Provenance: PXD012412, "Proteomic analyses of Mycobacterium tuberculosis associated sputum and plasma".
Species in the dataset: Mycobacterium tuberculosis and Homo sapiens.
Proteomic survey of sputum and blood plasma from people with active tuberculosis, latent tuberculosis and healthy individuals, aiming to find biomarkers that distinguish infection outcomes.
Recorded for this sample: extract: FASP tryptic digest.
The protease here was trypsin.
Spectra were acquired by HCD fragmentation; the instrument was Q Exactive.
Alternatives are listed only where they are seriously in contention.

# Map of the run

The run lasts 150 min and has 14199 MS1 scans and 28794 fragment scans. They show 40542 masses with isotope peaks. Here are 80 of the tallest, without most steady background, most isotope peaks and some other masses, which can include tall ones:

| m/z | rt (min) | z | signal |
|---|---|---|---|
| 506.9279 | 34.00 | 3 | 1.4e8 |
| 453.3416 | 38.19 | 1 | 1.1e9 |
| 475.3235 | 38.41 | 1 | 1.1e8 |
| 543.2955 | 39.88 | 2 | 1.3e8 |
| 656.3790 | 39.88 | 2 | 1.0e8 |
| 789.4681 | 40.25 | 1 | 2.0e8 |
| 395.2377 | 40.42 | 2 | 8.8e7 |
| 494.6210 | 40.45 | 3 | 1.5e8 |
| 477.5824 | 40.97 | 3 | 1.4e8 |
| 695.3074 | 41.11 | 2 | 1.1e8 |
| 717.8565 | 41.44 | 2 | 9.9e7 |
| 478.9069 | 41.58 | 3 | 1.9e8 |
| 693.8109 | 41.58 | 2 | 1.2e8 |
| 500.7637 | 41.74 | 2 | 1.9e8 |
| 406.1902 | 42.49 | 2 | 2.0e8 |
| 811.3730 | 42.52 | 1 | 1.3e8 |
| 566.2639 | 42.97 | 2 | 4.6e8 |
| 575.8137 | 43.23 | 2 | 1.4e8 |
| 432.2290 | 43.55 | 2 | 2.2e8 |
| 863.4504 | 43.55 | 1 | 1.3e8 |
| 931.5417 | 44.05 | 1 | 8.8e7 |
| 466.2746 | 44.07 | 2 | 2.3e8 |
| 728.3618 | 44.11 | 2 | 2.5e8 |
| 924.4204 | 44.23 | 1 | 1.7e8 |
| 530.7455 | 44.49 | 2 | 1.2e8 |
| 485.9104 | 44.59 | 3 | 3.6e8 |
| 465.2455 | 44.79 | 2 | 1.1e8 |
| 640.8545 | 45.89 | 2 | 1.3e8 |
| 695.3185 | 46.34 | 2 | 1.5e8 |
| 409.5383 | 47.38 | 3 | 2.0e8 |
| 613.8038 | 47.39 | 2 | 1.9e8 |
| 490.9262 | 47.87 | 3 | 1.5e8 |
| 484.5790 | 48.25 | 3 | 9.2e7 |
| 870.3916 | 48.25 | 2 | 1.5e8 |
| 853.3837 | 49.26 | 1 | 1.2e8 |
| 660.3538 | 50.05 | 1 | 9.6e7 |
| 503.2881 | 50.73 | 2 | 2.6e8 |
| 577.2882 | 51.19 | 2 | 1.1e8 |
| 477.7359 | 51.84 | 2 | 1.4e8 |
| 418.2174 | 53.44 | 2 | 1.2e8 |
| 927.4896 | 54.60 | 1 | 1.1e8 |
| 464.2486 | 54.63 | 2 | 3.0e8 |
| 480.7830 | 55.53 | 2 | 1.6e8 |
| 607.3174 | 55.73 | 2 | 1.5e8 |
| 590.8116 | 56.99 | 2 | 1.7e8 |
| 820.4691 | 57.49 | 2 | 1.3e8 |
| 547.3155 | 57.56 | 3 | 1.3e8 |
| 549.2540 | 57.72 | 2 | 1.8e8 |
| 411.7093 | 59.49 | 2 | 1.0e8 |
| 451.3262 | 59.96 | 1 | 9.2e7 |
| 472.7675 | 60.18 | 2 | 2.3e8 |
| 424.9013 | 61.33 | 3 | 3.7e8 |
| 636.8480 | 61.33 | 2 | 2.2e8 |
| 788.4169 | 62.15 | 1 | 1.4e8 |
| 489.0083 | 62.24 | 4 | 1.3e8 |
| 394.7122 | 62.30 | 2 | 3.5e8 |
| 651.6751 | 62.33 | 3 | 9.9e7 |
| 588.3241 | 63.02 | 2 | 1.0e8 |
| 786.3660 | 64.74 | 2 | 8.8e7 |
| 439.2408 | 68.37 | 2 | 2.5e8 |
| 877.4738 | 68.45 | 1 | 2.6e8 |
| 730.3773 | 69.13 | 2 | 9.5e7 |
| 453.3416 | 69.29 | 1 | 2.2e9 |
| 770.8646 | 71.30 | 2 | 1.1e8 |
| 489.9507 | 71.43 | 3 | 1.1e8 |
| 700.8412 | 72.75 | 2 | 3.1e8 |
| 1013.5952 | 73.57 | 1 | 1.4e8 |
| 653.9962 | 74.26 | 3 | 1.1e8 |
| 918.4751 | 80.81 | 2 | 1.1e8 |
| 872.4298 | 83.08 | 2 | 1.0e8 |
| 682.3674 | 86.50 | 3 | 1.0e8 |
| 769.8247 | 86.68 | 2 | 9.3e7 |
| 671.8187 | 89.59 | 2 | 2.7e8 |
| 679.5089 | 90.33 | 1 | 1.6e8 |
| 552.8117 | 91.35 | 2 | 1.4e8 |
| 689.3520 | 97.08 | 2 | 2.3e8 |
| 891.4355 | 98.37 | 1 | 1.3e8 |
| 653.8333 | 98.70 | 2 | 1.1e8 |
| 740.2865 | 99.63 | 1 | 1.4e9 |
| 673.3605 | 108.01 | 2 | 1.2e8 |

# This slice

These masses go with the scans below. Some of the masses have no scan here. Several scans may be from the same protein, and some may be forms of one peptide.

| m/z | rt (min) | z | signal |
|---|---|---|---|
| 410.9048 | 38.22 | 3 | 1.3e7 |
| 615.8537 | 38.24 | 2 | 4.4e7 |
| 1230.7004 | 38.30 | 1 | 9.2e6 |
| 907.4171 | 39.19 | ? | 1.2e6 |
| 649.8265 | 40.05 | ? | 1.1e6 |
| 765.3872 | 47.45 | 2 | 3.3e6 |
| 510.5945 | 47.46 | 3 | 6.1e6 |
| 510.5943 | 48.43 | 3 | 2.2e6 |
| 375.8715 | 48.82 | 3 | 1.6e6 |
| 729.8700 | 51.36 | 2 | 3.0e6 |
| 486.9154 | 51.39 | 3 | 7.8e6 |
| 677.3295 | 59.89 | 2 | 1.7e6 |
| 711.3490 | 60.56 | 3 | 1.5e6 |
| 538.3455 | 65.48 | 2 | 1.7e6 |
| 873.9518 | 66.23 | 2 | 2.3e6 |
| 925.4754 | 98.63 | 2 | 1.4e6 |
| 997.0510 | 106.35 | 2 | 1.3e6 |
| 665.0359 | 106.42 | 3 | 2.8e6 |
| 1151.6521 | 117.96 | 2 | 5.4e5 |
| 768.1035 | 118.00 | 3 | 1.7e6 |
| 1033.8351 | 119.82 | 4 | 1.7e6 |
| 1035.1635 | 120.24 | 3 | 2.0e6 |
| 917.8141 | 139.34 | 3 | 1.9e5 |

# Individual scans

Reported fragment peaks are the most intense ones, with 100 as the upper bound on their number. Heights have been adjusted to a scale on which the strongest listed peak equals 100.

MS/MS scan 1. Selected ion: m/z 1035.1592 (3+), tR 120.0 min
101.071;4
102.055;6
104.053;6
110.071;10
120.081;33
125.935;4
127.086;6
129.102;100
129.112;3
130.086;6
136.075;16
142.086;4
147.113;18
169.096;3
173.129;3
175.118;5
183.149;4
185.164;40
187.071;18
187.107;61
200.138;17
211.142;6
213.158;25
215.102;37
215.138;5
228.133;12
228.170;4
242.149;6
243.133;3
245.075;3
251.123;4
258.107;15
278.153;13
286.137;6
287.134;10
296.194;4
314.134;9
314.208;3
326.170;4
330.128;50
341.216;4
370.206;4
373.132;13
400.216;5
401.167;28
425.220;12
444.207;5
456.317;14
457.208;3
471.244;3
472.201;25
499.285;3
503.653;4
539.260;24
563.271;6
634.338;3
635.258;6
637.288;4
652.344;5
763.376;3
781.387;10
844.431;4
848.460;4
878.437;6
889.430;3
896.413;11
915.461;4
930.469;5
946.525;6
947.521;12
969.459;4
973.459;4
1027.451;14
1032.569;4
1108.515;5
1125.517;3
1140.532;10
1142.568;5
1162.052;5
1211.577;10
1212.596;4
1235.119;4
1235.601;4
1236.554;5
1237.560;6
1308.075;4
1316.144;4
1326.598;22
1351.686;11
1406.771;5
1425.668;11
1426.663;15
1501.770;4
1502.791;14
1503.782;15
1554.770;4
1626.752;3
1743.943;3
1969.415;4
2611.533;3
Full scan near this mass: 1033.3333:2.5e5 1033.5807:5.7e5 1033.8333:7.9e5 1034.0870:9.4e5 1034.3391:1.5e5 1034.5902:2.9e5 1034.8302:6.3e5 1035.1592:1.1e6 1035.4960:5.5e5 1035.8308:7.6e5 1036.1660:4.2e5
Assigned peaks: y1 (147.113), y2 (278.153), y3 (425.220), y4 (539.260), y5 (652.344), y6 (781.387), y7 (896.413), y8 (1027.451), y9 (1140.532), y10 (1211.577), y11 (1326.598), y12 (1425.668), y22++ (1316.144), b2 (215.102), b3 (330.128), b4 (401.167), b5 (472.201), b6 (635.258), b11 (1236.554), y1-H2O (129.102), y1-NH3 (130.086), y6-H2O (763.376), b18-NH3++ (973.459), a2 (187.107), a5 (444.207), int. DA (187.071), int. AK (200.138), int. EL-CO (215.138), int. IN (228.133), int. KV (228.170), int. EL (243.133), int. DE (245.075), int. DAA (258.107), int. VDA (286.137), int. VELE (471.244), imm E (102.055), imm M (104.053), imm F (120.081), imm Y (136.075), b11 isotope (1237.560), y12 isotope (1426.663)
Putative IDs:
1. DVDAAYMNKVELEAKVDALMDEINFMK with an M+1 precursor 45%
2. DVDAAYMN[+0.9840]KVELEAKVDALMDEINFMK 10%
A deamidated peptide is hard to tell from a heavier isotope of the unmodified one.
From: Keratin, type II cytoskeletal 5 (KRT5, P13647) (or a close relative), a common contaminant, if the peptide is right

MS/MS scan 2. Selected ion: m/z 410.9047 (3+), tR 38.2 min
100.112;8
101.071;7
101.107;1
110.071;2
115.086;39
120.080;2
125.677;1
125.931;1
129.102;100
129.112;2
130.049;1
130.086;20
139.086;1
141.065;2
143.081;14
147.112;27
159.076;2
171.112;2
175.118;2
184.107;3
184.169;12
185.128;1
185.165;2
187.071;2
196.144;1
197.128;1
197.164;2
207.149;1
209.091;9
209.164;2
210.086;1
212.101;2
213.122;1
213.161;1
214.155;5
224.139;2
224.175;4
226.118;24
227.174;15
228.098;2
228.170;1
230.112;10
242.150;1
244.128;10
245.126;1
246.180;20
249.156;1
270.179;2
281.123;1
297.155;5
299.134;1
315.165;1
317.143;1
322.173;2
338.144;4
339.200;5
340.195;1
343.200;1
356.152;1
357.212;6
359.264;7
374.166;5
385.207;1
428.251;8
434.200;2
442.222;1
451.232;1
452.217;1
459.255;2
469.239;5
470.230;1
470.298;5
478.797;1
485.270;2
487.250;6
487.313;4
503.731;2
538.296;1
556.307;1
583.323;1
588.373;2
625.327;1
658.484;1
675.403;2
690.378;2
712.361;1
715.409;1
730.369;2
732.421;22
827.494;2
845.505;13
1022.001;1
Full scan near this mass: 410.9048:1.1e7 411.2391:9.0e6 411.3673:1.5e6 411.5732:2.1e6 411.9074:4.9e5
Assigned peaks: y1 (147.112), y2 (246.180), y3 (359.264), y5 (588.373), y6 (675.403), y7 (732.421), y8 (845.505), b2 (143.081), b6 (556.307), b7++ (322.173), y1-H2O (129.102), y1-NH3 (130.086), y2-H2O (228.170), y4-NH3 (470.298), y8-H2O (827.494), b6-H2O (538.296), b7-H2O (625.327), a2 (115.086), a3 (230.112), int. STQ-H2O (299.134), int. ADK (315.165), int. STQ (317.143), int. DKL (357.212), int. GSTQ (374.166), int. ADKL (428.251), imm Q (101.071), imm K (101.107)
Putative IDs:
1. AADKLGSTQIVK 99%
From: BPI fold-containing family B member 1 (BPIFB1, Q8TDL5)

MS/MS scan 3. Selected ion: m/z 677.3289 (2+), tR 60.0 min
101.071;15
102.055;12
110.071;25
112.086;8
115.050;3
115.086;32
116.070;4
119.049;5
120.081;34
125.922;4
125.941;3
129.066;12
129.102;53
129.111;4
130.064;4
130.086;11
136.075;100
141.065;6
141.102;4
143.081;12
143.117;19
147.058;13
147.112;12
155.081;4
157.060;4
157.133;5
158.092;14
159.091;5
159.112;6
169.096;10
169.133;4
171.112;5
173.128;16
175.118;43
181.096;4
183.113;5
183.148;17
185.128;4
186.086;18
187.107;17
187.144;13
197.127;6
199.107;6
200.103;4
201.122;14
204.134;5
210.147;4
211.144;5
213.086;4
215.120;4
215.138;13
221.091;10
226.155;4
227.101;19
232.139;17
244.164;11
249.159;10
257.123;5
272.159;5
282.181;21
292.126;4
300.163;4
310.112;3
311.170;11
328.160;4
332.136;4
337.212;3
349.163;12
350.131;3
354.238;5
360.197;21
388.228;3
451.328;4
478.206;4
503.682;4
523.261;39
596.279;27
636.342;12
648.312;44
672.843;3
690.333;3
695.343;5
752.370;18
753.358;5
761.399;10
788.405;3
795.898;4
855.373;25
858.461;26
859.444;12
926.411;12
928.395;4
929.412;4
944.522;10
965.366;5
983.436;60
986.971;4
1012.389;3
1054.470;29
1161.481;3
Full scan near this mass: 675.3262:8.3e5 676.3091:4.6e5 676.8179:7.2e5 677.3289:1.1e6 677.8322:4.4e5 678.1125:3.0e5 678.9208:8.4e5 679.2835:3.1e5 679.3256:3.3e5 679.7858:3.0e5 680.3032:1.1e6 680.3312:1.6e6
Assigned peaks: y1 (175.118), y6 (596.279), y7 (695.343), y8 (752.370), y9 (855.373), y10 (926.411), y11 (983.436), y12 (1054.470), b2 (187.107), y1-NH3 (158.092), b2-H2O (169.096), b3-H2O (282.181), a2 (159.112), int. AGA (200.103), int. SLA (272.159), imm R-NH3 (112.086), imm Y (136.075)
Putative IDs:
1. VSLAGACGVGGYGSR 99%
From: Keratin, type II cytoskeletal 5 (KRT5, P13647) (or a close relative), a common contaminant

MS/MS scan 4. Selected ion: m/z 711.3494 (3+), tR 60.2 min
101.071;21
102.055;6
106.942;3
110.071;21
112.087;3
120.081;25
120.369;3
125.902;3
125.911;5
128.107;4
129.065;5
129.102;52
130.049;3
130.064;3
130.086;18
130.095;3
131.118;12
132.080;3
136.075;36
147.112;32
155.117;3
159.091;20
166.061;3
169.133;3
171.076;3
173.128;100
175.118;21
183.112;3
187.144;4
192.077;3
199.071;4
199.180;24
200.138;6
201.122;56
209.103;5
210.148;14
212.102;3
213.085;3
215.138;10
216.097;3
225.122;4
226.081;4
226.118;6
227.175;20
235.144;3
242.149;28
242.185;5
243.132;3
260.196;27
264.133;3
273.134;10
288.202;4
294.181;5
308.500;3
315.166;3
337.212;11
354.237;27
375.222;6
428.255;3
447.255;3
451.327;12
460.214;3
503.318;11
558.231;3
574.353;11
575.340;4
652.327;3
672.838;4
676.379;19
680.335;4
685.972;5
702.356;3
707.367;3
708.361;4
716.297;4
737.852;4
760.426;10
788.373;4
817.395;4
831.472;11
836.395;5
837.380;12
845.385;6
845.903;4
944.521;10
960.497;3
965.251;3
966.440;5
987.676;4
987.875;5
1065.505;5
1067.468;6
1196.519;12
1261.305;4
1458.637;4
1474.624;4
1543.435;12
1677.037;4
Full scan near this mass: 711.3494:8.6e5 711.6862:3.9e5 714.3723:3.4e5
Assigned peaks: y1 (147.112), y2 (294.181), y3++ (183.112), y14++ (817.395), y15++ (845.903), b2 (200.138), b7 (707.367), b9++ (460.214), y1-H2O (129.102), y1-NH3 (130.086), y15-NH3++ (837.380), imm Q (101.071), imm E (102.055), imm H (110.071), imm F (120.081), imm Y (136.075)
Putative IDs:
1. AKNQGAHDPDYENITLAFK 65%
From: Mast cell-expressed membrane protein 1 (MCEMP1, Q8IX19), if the peptide is right

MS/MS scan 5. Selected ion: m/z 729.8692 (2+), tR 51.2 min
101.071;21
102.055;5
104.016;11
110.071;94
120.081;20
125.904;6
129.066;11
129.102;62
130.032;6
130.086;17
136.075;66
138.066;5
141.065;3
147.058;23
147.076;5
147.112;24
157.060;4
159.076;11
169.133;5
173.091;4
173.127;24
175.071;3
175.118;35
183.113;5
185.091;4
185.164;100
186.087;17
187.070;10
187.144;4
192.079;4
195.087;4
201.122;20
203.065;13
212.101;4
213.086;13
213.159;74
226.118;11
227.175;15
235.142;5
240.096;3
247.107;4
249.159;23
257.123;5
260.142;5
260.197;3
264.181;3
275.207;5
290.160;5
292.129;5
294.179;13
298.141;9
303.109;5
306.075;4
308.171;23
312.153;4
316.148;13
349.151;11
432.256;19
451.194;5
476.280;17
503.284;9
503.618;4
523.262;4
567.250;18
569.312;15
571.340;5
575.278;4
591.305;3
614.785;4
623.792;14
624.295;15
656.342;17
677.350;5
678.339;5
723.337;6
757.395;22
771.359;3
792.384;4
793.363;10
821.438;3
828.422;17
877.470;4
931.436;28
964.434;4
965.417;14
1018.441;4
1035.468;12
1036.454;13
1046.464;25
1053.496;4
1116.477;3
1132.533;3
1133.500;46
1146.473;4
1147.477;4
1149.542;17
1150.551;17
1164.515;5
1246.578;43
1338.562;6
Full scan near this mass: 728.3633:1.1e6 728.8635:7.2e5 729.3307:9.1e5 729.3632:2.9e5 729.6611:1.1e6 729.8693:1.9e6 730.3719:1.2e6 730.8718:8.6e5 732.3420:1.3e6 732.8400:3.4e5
Assigned peaks: y1 (175.118), y4 (432.256), y5 (569.312), y6 (656.342), y7 (757.395), y8 (828.422), y9 (931.436), y10 (1046.464), y11 (1133.500), y11++ (567.250), y12 (1246.578), y12++ (623.792), b2 (213.159), y11-NH3 (1116.477), y12-H2O++ (614.785), a2 (185.164), int. AT (173.091), int. LS-CO (173.127), int. SD-CO (175.071), int. LS-H2O (183.113), int. HG (195.087), int. LS (201.122), int. SD (203.065), int. LSD-H2O (298.141), int. SDC (306.075), int. LSD (316.148), imm H (110.071), y12++ isotope (624.295)
Putative IDs:
1. LVLSDCATSHGSLR 99%
From: BPI fold-containing family B member 1 (BPIFB1, Q8TDL5)

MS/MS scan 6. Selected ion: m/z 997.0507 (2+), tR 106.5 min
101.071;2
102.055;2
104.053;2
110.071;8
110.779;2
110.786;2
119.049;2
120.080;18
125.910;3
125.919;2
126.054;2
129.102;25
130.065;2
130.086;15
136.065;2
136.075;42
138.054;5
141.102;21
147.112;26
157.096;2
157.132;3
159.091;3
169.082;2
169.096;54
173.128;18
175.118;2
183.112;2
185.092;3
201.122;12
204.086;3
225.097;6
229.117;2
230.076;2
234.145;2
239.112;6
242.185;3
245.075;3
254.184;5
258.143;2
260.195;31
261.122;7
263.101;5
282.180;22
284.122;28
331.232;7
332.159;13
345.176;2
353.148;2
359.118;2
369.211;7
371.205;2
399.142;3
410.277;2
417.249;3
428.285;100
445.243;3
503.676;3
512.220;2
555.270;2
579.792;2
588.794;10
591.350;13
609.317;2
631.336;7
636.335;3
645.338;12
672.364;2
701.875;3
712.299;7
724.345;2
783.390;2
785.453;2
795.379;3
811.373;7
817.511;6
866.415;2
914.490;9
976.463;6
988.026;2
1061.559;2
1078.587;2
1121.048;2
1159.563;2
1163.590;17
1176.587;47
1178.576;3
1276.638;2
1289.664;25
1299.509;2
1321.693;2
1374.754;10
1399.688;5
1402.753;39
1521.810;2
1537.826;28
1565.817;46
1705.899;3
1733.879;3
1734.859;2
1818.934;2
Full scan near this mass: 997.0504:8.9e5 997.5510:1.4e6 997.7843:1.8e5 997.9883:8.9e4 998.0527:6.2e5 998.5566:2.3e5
Assigned peaks: y1 (147.112), y2 (260.195), y3 (331.232), y4 (428.285), y5 (591.350), y7 (817.511), b2 (201.122), b6 (672.364), b7 (785.453), b8 (914.490), b9 (1061.559), b10 (1176.587), b10++ (588.794), b11 (1289.664), b11++ (645.338), b12 (1402.753), b12++ (701.875), b13 (1565.817), y1-H2O (129.102), y1-NH3 (130.086), y2-H2O (242.185), y4-H2O (410.277), b2-H2O (183.112), b10-NH3 (1159.563), b10-H2O++ (579.792), b11-H2O++ (636.335), a2 (173.128), a12 (1374.754), a13 (1537.826), int. PA-CO (141.102), int. PA (169.096), int. ID (229.117), int. YP (261.122), int. FD (263.101), int. PAI (282.180), int. YPA (332.159), int. LYPA (445.243), imm E (102.055), imm F (120.080), imm Y (136.075)
Putative IDs:
1. SLSIDRLEFDLLYPAIK 99%
From: BPI fold-containing family B member 1 (BPIFB1, Q8TDL5)

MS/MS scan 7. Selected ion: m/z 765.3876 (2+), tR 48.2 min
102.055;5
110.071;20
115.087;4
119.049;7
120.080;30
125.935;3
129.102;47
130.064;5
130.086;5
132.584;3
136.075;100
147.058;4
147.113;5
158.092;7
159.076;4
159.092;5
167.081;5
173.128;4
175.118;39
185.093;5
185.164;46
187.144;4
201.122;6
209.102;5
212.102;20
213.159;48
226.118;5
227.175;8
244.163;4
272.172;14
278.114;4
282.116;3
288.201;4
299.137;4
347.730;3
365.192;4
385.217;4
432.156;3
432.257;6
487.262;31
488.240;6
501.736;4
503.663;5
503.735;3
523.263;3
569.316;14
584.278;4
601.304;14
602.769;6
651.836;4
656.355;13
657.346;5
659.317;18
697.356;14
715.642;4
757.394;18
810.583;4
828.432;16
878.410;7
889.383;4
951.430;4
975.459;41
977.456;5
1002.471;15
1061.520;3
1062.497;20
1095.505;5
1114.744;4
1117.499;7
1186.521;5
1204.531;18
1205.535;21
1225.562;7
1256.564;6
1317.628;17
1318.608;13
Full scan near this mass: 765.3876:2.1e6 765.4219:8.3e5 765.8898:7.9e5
Compared with scan 5, the neutral mass is about 71.04 Da heavier. Shared peaks include that scan's b2, y1, y4, y5, y6, y7 and y8. Moved by the same mass, divided by the ion's charge: that scan's y9 to 1002.471, y10 to 1117.499, y11 to 1204.531, y11++ to 602.769, y12 to 1317.628.
Assigned peaks: y1 (175.118), y2 (288.201), y4 (432.257), y5 (569.316), y6 (656.355), y7 (757.394), y8 (828.432), y9 (1002.471), y9++ (501.736), y10 (1117.499), y11 (1204.531), y11++ (602.769), y12 (1317.628), y12++ (659.317), b2 (213.159), y1-NH3 (158.092), y11-H2O (1186.521), a2 (185.164), int. SHG (282.116), imm H (110.071), y11 isotope (1205.535)
Putative IDs:
1. LVLSDC[+71.0371]ATSHGSLR 90%
From: BPI fold-containing family B member 1 (BPIFB1, Q8TDL5)

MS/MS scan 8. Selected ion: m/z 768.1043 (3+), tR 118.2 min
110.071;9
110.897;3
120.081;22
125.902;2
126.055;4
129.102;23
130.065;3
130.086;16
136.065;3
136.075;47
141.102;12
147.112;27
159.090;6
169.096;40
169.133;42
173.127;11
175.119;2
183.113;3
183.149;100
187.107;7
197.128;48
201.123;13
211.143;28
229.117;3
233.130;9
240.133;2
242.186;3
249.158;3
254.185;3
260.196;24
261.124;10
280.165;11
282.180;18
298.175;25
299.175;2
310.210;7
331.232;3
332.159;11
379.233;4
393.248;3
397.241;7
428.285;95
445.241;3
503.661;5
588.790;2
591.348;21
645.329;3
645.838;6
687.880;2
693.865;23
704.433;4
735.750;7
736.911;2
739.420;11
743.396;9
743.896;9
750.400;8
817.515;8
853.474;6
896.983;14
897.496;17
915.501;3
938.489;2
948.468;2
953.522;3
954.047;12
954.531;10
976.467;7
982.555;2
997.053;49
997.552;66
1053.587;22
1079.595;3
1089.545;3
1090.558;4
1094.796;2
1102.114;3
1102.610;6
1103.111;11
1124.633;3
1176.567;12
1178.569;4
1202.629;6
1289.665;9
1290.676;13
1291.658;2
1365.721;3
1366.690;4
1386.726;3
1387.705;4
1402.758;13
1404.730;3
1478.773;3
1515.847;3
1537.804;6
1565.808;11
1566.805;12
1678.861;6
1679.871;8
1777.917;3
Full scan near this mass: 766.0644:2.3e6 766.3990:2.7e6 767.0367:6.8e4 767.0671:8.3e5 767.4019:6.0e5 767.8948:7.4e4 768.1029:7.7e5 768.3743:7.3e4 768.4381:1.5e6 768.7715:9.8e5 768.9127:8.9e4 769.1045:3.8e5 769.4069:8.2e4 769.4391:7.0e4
Relative to scan 6, this peptide measures about 309.20 Da heavier. Recurring here: scan 6's y1, y2, y3, y4, y5 and y7. Shifted by that mass, divided by the ion's charge: that scan's b10++ to 743.396 (b13++ here).
Assigned peaks: y1 (147.112), y2 (260.196), y3 (331.232), y4 (428.285), y5 (591.348), y6 (704.433), y7 (817.515), y9 (1079.595), y12++ (739.420), y14++ (853.474), y15++ (896.983), y16++ (953.522), y17++ (997.053), y18++ (1053.587), y19++ (1102.114), b2 (197.128), b3 (310.210), b4 (397.241), b13++ (743.396), y1-H2O (129.102), y1-NH3 (130.086), y2-H2O (242.186), y8-NH3 (915.501), b4-H2O (379.233), a2 (169.133), int. PA-CO (141.102), int. PA (169.096), int. IS-CO (173.127), int. IS-H2O (183.113), int. PI-CO (183.149), int. IS (201.123), int. PI (211.143), int. ID (229.117), int. YP (261.124), int. PIS-H2O (280.165), int. PAI (282.180), int. PIS (298.175), int. YPA (332.159), int. LYPA (445.241), imm F (120.081), imm Y (136.075), b13++ isotope (743.896), y17++ isotope (997.552), y19++ isotope (1102.610), y19++ 2nd isotope (1103.111)
Putative IDs:
1. VPISLSIDRLEFDLLYPAIK 99%
From: BPI fold-containing family B member 1 (BPIFB1, Q8TDL5)

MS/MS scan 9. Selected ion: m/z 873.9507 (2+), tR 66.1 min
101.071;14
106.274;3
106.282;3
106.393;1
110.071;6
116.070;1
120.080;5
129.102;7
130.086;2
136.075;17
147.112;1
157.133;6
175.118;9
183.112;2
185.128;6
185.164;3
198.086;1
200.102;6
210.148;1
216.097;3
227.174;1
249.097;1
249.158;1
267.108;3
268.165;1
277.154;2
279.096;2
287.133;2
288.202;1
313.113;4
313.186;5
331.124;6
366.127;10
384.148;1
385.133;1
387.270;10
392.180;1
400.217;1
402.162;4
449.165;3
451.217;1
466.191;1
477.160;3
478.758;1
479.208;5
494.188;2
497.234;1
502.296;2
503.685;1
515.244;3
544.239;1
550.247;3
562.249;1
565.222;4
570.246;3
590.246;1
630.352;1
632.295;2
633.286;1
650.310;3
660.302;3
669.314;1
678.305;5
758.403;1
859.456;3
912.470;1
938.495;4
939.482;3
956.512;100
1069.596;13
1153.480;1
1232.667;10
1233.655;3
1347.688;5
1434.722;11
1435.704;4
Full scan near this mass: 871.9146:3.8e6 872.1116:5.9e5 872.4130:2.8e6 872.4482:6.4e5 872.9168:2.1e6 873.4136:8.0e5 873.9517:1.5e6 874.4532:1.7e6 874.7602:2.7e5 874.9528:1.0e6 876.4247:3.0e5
Assigned peaks: y1 (175.118), y2 (288.202), y3 (387.270), y4 (502.296), y5 (630.352), y6 (758.403), y7 (859.456), y8 (956.512), y8++ (478.758), y9 (1069.596), y10 (1232.667), y11 (1347.688), y12 (1434.722), b2 (185.128), b3 (313.186), b4 (400.217), b5 (515.244), b6 (678.305), y8-H2O (938.495), y8-NH3 (939.482), b5-H2O (497.234), b6-H2O (660.302), a2 (157.133), a6 (650.310), int. QS-H2O (198.086), int. AQ (200.102), int. QS (216.097), int. YI-CO (249.158), int. YI (277.154), int. DY (279.096), int. AQS (287.133), int. QSD-H2O (313.113), int. QSD (331.124), int. SDY (366.127), int. DYI (392.180), int. AQSD (402.162), int. SDYI (479.208), int. QSDY (494.188), int. PTQQD (570.246), int. PTQQDV (669.314), imm Q (101.071), imm Y (136.075)
Putative IDs:
1. IAQSDYIPTQQDVLR 99%
From: Guanine nucleotide-binding protein G(i) subunit alpha-2 (GNAI2, P04899)

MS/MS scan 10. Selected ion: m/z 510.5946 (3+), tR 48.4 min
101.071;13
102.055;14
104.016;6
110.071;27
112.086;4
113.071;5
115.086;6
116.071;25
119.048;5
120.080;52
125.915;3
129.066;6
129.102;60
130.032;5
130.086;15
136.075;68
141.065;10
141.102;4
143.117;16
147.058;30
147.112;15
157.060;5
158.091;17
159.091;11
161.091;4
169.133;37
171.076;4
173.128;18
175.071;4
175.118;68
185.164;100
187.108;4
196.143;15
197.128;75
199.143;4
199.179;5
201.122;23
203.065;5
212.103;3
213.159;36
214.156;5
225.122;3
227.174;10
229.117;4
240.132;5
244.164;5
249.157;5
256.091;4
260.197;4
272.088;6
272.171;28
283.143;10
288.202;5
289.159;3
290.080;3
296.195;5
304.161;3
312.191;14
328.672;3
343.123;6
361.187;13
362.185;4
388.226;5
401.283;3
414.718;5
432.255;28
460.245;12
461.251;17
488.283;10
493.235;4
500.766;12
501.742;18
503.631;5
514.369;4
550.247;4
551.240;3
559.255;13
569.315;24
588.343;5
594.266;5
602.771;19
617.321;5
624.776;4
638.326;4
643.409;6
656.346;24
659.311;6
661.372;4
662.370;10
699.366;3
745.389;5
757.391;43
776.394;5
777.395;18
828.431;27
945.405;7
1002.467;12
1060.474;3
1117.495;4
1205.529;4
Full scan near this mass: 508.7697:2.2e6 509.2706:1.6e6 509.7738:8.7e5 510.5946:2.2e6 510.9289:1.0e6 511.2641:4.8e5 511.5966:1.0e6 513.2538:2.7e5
Same neutral mass as scan 7, at another charge and at about the same time. Shared peaks include scan 7's y6, y7, y8, y9, y9++, y10, y11++ and y12++.
Assigned peaks: y1 (175.118), y2 (288.202), y4 (432.255), y5 (569.315), y6 (656.346), y6++ (328.672), y7 (757.391), y8 (828.431), y8++ (414.718), y9 (1002.467), y9++ (501.742), y10 (1117.495), y10++ (559.255), y11++ (602.771), y12++ (659.311), b2 (213.159), y1-NH3 (158.091), y10-H2O++ (550.247), a2 (185.164), imm H (110.071), imm R-NH3 (112.086)
Putative IDs:
1. LVLSDC[+71.0371]ATSHGSLR 90%
From: BPI fold-containing family B member 1 (BPIFB1, Q8TDL5)

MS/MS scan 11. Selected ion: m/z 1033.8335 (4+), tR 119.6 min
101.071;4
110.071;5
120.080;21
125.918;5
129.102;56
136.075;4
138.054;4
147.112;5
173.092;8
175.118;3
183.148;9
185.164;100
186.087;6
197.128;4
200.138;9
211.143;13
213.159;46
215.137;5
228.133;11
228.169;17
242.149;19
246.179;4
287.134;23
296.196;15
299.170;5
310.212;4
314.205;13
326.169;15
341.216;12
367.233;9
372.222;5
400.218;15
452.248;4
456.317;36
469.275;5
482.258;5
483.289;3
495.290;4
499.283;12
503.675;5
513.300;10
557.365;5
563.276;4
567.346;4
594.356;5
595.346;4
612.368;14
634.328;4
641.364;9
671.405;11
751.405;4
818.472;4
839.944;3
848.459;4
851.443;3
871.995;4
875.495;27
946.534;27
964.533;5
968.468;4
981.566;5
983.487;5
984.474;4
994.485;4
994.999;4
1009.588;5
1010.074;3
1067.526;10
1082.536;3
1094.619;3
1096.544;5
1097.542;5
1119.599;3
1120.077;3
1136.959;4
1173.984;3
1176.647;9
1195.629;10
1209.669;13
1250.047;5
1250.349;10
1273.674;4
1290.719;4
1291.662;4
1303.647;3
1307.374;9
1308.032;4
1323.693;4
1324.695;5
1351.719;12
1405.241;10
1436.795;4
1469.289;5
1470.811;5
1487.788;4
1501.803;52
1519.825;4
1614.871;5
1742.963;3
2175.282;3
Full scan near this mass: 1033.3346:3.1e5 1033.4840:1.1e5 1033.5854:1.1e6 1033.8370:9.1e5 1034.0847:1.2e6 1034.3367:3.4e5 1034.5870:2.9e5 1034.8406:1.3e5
Assigned peaks: y1 (147.112), y2 (246.179), y4 (456.317), y5 (557.365), y6 (671.405), y7 (818.472), y8 (875.495), y9 (946.534), y11 (1176.647), y12 (1291.662), y14 (1501.803), y14++ (751.405), y15 (1614.871), y16 (1742.963), y16++ (871.995), y26++ (1405.241), y27++ (1469.289), b2 (213.159), b3 (314.205), b5 (499.283), b6 (612.368), y1-H2O (129.102), y2-H2O (228.169), b3-H2O (296.196), b4-H2O (367.233), b5-NH3 (482.258), b6-H2O (594.356), b6-NH3 (595.346), a2 (185.164), int. TA (173.092), int. IP-CO (183.148), int. AN (186.087), int. IT-H2O (197.128), int. NI-CO (200.138), int. IP (211.143), int. IT (215.137), int. NI (228.133), int. LQ (242.149), int. TAN (287.134), int. ANI (299.170), int. PLV (310.212), int. PLD (326.169), int. NIL (341.216), int. ITAN (400.218), int. NILQ (469.275), int. LQLQ (483.289), imm Q (101.071), imm F (120.080)
Putative IDs:
1. VITANILQLQVKPSANDQELLVKIPLDMVAGFNTPLVK with an M+2 precursor 80%
2. VITANILQLQ[+0.9840]VKPSANDQELLVKIPLDMVAGFNTPLVK with an M+1 precursor 5%
3. VITANILQ[+0.9840]LQVKPSANDQELLVKIPLDMVAGFNTPLVK with an M+1 precursor 5%
A deamidated peptide is hard to tell from a heavier isotope of the unmodified one.
From: BPI fold-containing family B member 1 (BPIFB1, Q8TDL5)

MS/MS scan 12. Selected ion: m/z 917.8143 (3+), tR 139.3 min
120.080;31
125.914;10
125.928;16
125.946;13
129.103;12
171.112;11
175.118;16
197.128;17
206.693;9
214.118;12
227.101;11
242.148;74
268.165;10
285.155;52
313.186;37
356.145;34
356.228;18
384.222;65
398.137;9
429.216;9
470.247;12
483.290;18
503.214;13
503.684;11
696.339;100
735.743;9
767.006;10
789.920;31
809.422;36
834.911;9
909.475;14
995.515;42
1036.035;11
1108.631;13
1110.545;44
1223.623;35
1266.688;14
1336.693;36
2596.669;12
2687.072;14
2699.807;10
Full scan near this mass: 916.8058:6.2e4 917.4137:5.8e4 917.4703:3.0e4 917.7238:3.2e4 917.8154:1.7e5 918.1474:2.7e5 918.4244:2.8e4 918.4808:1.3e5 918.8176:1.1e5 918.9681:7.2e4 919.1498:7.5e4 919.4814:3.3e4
Assigned peaks: y1 (175.118), y4 (470.247), y6 (696.339), y7 (809.422), y9 (995.515), y10 (1110.545), y11 (1223.623), b3 (242.148), b4 (313.186), b5 (384.222), b6 (483.290), a5 (356.228), int. AV (171.112), int. PE (227.101), int. PEE (356.145), int. PEEF (503.214), imm F (120.080)
Putative IDs:
1. AAVAAVLSPEEFMVLLDSVLPESAHR 90%
From: BPI fold-containing family B member 1 (BPIFB1, Q8TDL5)

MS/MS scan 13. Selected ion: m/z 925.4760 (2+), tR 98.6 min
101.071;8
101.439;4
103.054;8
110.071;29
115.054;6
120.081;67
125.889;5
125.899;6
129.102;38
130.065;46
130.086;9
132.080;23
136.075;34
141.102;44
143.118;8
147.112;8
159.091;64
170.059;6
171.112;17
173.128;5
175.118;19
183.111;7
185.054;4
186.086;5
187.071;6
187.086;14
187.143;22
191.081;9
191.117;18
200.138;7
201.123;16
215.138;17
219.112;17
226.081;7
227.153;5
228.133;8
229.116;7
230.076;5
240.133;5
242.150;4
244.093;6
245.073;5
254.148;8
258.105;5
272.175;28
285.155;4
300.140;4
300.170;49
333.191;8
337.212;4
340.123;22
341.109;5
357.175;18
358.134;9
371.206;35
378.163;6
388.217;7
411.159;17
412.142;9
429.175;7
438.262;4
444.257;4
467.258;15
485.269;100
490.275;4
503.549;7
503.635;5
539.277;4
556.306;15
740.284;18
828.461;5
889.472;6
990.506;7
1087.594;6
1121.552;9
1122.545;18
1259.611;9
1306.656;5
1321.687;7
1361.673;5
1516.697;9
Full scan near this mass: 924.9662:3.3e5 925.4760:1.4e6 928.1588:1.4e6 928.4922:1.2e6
Assigned peaks: no assignments
Putative IDs: unidentified

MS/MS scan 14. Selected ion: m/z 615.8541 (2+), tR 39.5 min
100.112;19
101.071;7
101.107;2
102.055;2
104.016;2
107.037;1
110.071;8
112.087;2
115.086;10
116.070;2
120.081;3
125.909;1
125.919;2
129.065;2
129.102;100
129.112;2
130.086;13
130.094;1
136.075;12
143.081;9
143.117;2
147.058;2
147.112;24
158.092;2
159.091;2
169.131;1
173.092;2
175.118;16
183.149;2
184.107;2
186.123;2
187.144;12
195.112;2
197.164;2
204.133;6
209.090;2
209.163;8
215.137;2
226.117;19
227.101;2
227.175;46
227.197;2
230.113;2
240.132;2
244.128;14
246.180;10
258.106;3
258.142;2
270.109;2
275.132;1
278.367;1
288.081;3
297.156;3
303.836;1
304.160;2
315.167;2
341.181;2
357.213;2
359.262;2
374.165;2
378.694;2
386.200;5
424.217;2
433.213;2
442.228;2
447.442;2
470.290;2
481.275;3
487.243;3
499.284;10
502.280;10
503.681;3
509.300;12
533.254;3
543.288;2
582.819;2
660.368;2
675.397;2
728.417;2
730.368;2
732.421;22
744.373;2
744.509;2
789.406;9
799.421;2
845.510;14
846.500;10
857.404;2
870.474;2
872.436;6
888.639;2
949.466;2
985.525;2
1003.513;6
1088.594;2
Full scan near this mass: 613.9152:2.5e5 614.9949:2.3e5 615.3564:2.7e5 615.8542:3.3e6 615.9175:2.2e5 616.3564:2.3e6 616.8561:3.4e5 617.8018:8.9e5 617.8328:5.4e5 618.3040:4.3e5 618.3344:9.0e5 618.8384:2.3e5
Same neutral mass as scan 2, in a different charge state. The peaks in common include scan 2's b2, y1, y2, y3, y6, y7 and y8.
Assigned peaks: y1 (147.112), y2 (246.180), y3 (359.262), y6 (675.397), y7 (732.421), y8 (845.510), b2 (143.081), b3 (258.106), b4 (386.200), b5 (499.284), b8 (744.373), b9 (872.436), b10 (985.525), y1-H2O (129.102), y1-NH3 (130.086), y4-NH3 (470.290), b5-H2O (481.275), a2 (115.086), a3 (230.113), int. LGS-H2O (240.132), int. LGS (258.142), int. ADK (315.167), int. DKL (357.213), int. GSTQ (374.165), imm Q (101.071), imm K (101.107)
Putative IDs:
1. AADKLGSTQIVK 99%
From: BPI fold-containing family B member 1 (BPIFB1, Q8TDL5)

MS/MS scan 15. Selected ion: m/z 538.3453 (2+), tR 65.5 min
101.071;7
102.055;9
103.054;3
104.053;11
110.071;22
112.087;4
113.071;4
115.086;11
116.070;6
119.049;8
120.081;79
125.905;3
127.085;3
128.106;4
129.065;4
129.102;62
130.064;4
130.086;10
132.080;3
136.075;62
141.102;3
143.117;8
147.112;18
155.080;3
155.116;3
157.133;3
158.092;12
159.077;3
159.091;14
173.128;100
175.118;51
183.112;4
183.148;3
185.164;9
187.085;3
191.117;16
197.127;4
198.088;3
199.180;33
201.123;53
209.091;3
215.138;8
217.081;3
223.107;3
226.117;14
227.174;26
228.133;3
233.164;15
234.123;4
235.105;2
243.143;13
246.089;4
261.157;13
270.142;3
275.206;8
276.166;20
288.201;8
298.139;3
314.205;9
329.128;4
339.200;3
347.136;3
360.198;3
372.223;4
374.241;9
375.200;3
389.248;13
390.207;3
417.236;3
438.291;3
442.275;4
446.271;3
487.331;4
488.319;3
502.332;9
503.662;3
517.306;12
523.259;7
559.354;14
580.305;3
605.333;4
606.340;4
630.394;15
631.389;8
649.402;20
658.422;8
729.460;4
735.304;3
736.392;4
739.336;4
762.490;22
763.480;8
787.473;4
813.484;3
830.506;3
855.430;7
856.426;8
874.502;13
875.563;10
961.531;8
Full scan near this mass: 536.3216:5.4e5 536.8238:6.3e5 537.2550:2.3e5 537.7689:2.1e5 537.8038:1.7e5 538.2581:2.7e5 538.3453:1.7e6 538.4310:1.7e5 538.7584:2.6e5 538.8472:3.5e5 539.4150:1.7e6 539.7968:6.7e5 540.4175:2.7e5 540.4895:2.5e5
Assigned peaks: y1 (147.112), y2 (275.206), y3 (389.248), y4 (502.332), y5 (649.402), y6 (762.490), y7 (875.563), y7++ (438.291), b2 (201.123), b3 (314.205), y1-H2O (129.102), y1-NH3 (130.086), y3-NH3 (372.223), b2-H2O (183.112), a2 (173.128), int. ILF (374.241), int. FLN (375.200), imm F (120.081)
Putative IDs:
1. SIILFLNKK 99%
From: Guanine nucleotide-binding protein G(i) subunit alpha-2 (GNAI2, P04899) (or a close relative)

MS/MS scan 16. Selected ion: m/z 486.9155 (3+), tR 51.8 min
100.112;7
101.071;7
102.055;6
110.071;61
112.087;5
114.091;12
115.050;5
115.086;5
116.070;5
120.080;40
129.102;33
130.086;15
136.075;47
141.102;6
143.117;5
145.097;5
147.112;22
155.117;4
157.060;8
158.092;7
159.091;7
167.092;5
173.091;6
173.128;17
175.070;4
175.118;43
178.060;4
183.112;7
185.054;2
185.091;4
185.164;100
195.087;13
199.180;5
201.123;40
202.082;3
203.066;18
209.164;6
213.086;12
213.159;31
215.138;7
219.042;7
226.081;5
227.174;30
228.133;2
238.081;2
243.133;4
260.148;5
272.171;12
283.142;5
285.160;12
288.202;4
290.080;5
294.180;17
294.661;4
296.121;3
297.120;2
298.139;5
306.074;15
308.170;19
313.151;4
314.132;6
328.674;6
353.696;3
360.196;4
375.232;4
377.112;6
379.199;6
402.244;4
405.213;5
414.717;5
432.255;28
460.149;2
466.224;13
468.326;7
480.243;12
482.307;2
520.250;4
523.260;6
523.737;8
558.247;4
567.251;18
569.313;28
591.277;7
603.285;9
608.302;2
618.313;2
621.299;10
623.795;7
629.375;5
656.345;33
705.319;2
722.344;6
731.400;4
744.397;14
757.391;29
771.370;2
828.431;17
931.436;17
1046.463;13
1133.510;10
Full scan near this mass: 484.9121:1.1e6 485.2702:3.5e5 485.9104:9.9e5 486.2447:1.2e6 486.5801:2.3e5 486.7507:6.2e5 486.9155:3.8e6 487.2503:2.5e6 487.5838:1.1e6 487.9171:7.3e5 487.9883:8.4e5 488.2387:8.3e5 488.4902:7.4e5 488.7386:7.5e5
The same neutral mass as scan 5, at another charge. Shared peaks include that scan's y5, y6, y7, y8, y9, y10, y11++ and y12++.
Assigned peaks: y1 (175.118), y2 (288.202), y3 (375.232), y4 (432.255), y5 (569.313), y5++ (285.160), y6 (656.345), y6++ (328.674), y7 (757.391), y7++ (379.199), y8 (828.431), y8++ (414.717), y9 (931.436), y9++ (466.224), y10 (1046.463), y10++ (523.737), y11++ (567.251), y12++ (623.795), b2 (213.159), y1-NH3 (158.092), y11-H2O++ (558.247), a2 (185.164), int. AT-CO (145.097), int. HG-CO (167.092), int. AT (173.091), int. LS-CO (173.128), int. SD-CO (175.070), int. LS-H2O (183.112), int. SD-H2O (185.054), int. HG (195.087), int. LS (201.123), int. SD (203.066), int. DC (219.042), int. DCA (290.080), int. SDC (306.074), int. SDCA (377.112), imm H (110.071), imm R-NH3 (112.087)
Putative IDs:
1. LVLSDCATSHGSLR 99%
From: BPI fold-containing family B member 1 (BPIFB1, Q8TDL5)

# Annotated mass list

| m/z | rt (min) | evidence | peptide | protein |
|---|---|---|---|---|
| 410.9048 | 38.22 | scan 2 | AADKLGSTQIVK | BPIFB1 |
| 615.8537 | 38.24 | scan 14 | AADKLGSTQIVK | BPIFB1 |
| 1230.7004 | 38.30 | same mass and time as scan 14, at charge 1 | AADKLGSTQIVK | BPIFB1 |
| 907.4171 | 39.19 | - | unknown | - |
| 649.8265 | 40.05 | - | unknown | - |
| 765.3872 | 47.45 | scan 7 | LVLSDC[+71.0371]ATSHGSLR | BPIFB1 |
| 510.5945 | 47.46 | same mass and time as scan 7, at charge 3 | LVLSDC[+71.0371]ATSHGSLR | BPIFB1 |
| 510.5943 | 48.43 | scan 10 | LVLSDC[+71.0371]ATSHGSLR | BPIFB1 |
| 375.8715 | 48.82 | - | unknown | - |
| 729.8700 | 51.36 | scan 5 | LVLSDCATSHGSLR | BPIFB1 |
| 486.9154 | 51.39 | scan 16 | LVLSDCATSHGSLR | BPIFB1 |
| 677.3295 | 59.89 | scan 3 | VSLAGACGVGGYGSR | KRT5 (or a close relative), a contaminant |
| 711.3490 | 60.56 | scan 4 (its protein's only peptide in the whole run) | AKNQGAHDPDYENITLAFK (uncertain) | MCEMP1, if the peptide is right (rests on one peptide) |
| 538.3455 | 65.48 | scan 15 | SIILFLNKK | GNAI2 (or a close relative) |
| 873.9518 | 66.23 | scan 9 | IAQSDYIPTQQDVLR | GNAI2 |
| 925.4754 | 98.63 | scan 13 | unknown | - |
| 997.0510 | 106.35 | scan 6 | SLSIDRLEFDLLYPAIK | BPIFB1 |
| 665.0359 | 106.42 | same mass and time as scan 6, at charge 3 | SLSIDRLEFDLLYPAIK | BPIFB1 |
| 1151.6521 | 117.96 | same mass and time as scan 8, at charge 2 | VPISLSIDRLEFDLLYPAIK | BPIFB1 |
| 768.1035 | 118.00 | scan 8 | VPISLSIDRLEFDLLYPAIK | BPIFB1 |
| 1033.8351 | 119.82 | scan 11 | VITANILQLQVKPSANDQELLVKIPLDMVAGFNTPLVK with an M+2 precursor (uncertain) | BPIFB1 |
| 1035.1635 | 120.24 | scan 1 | DVDAAYMNKVELEAKVDALMDEINFMK with an M+1 precursor (only a guess) | KRT5 (or a close relative), a contaminant, if the peptide is right |
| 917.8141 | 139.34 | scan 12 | AAVAAVLSPEEFMVLLDSVLPESAHR | BPIFB1 |

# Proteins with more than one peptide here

- Scans 2, 5, 6, 7, 8, 10, 11, 12, 14 and 16: 6 peptides of BPI fold-containing family B member 1 (BPIFB1, Q8TDL5). These scans cover residues 89-126, 153-166, 221-240, 291-316 and 328-339 of its 484 residues.
- Scans 9 and 15: 2 peptides of Guanine nucleotide-binding protein G(i) subunit alpha-2 (GNAI2, P04899). These scans cover residues 163-177 and 264-272 of its 355 residues. 1 of the peptides could also come from a close relative.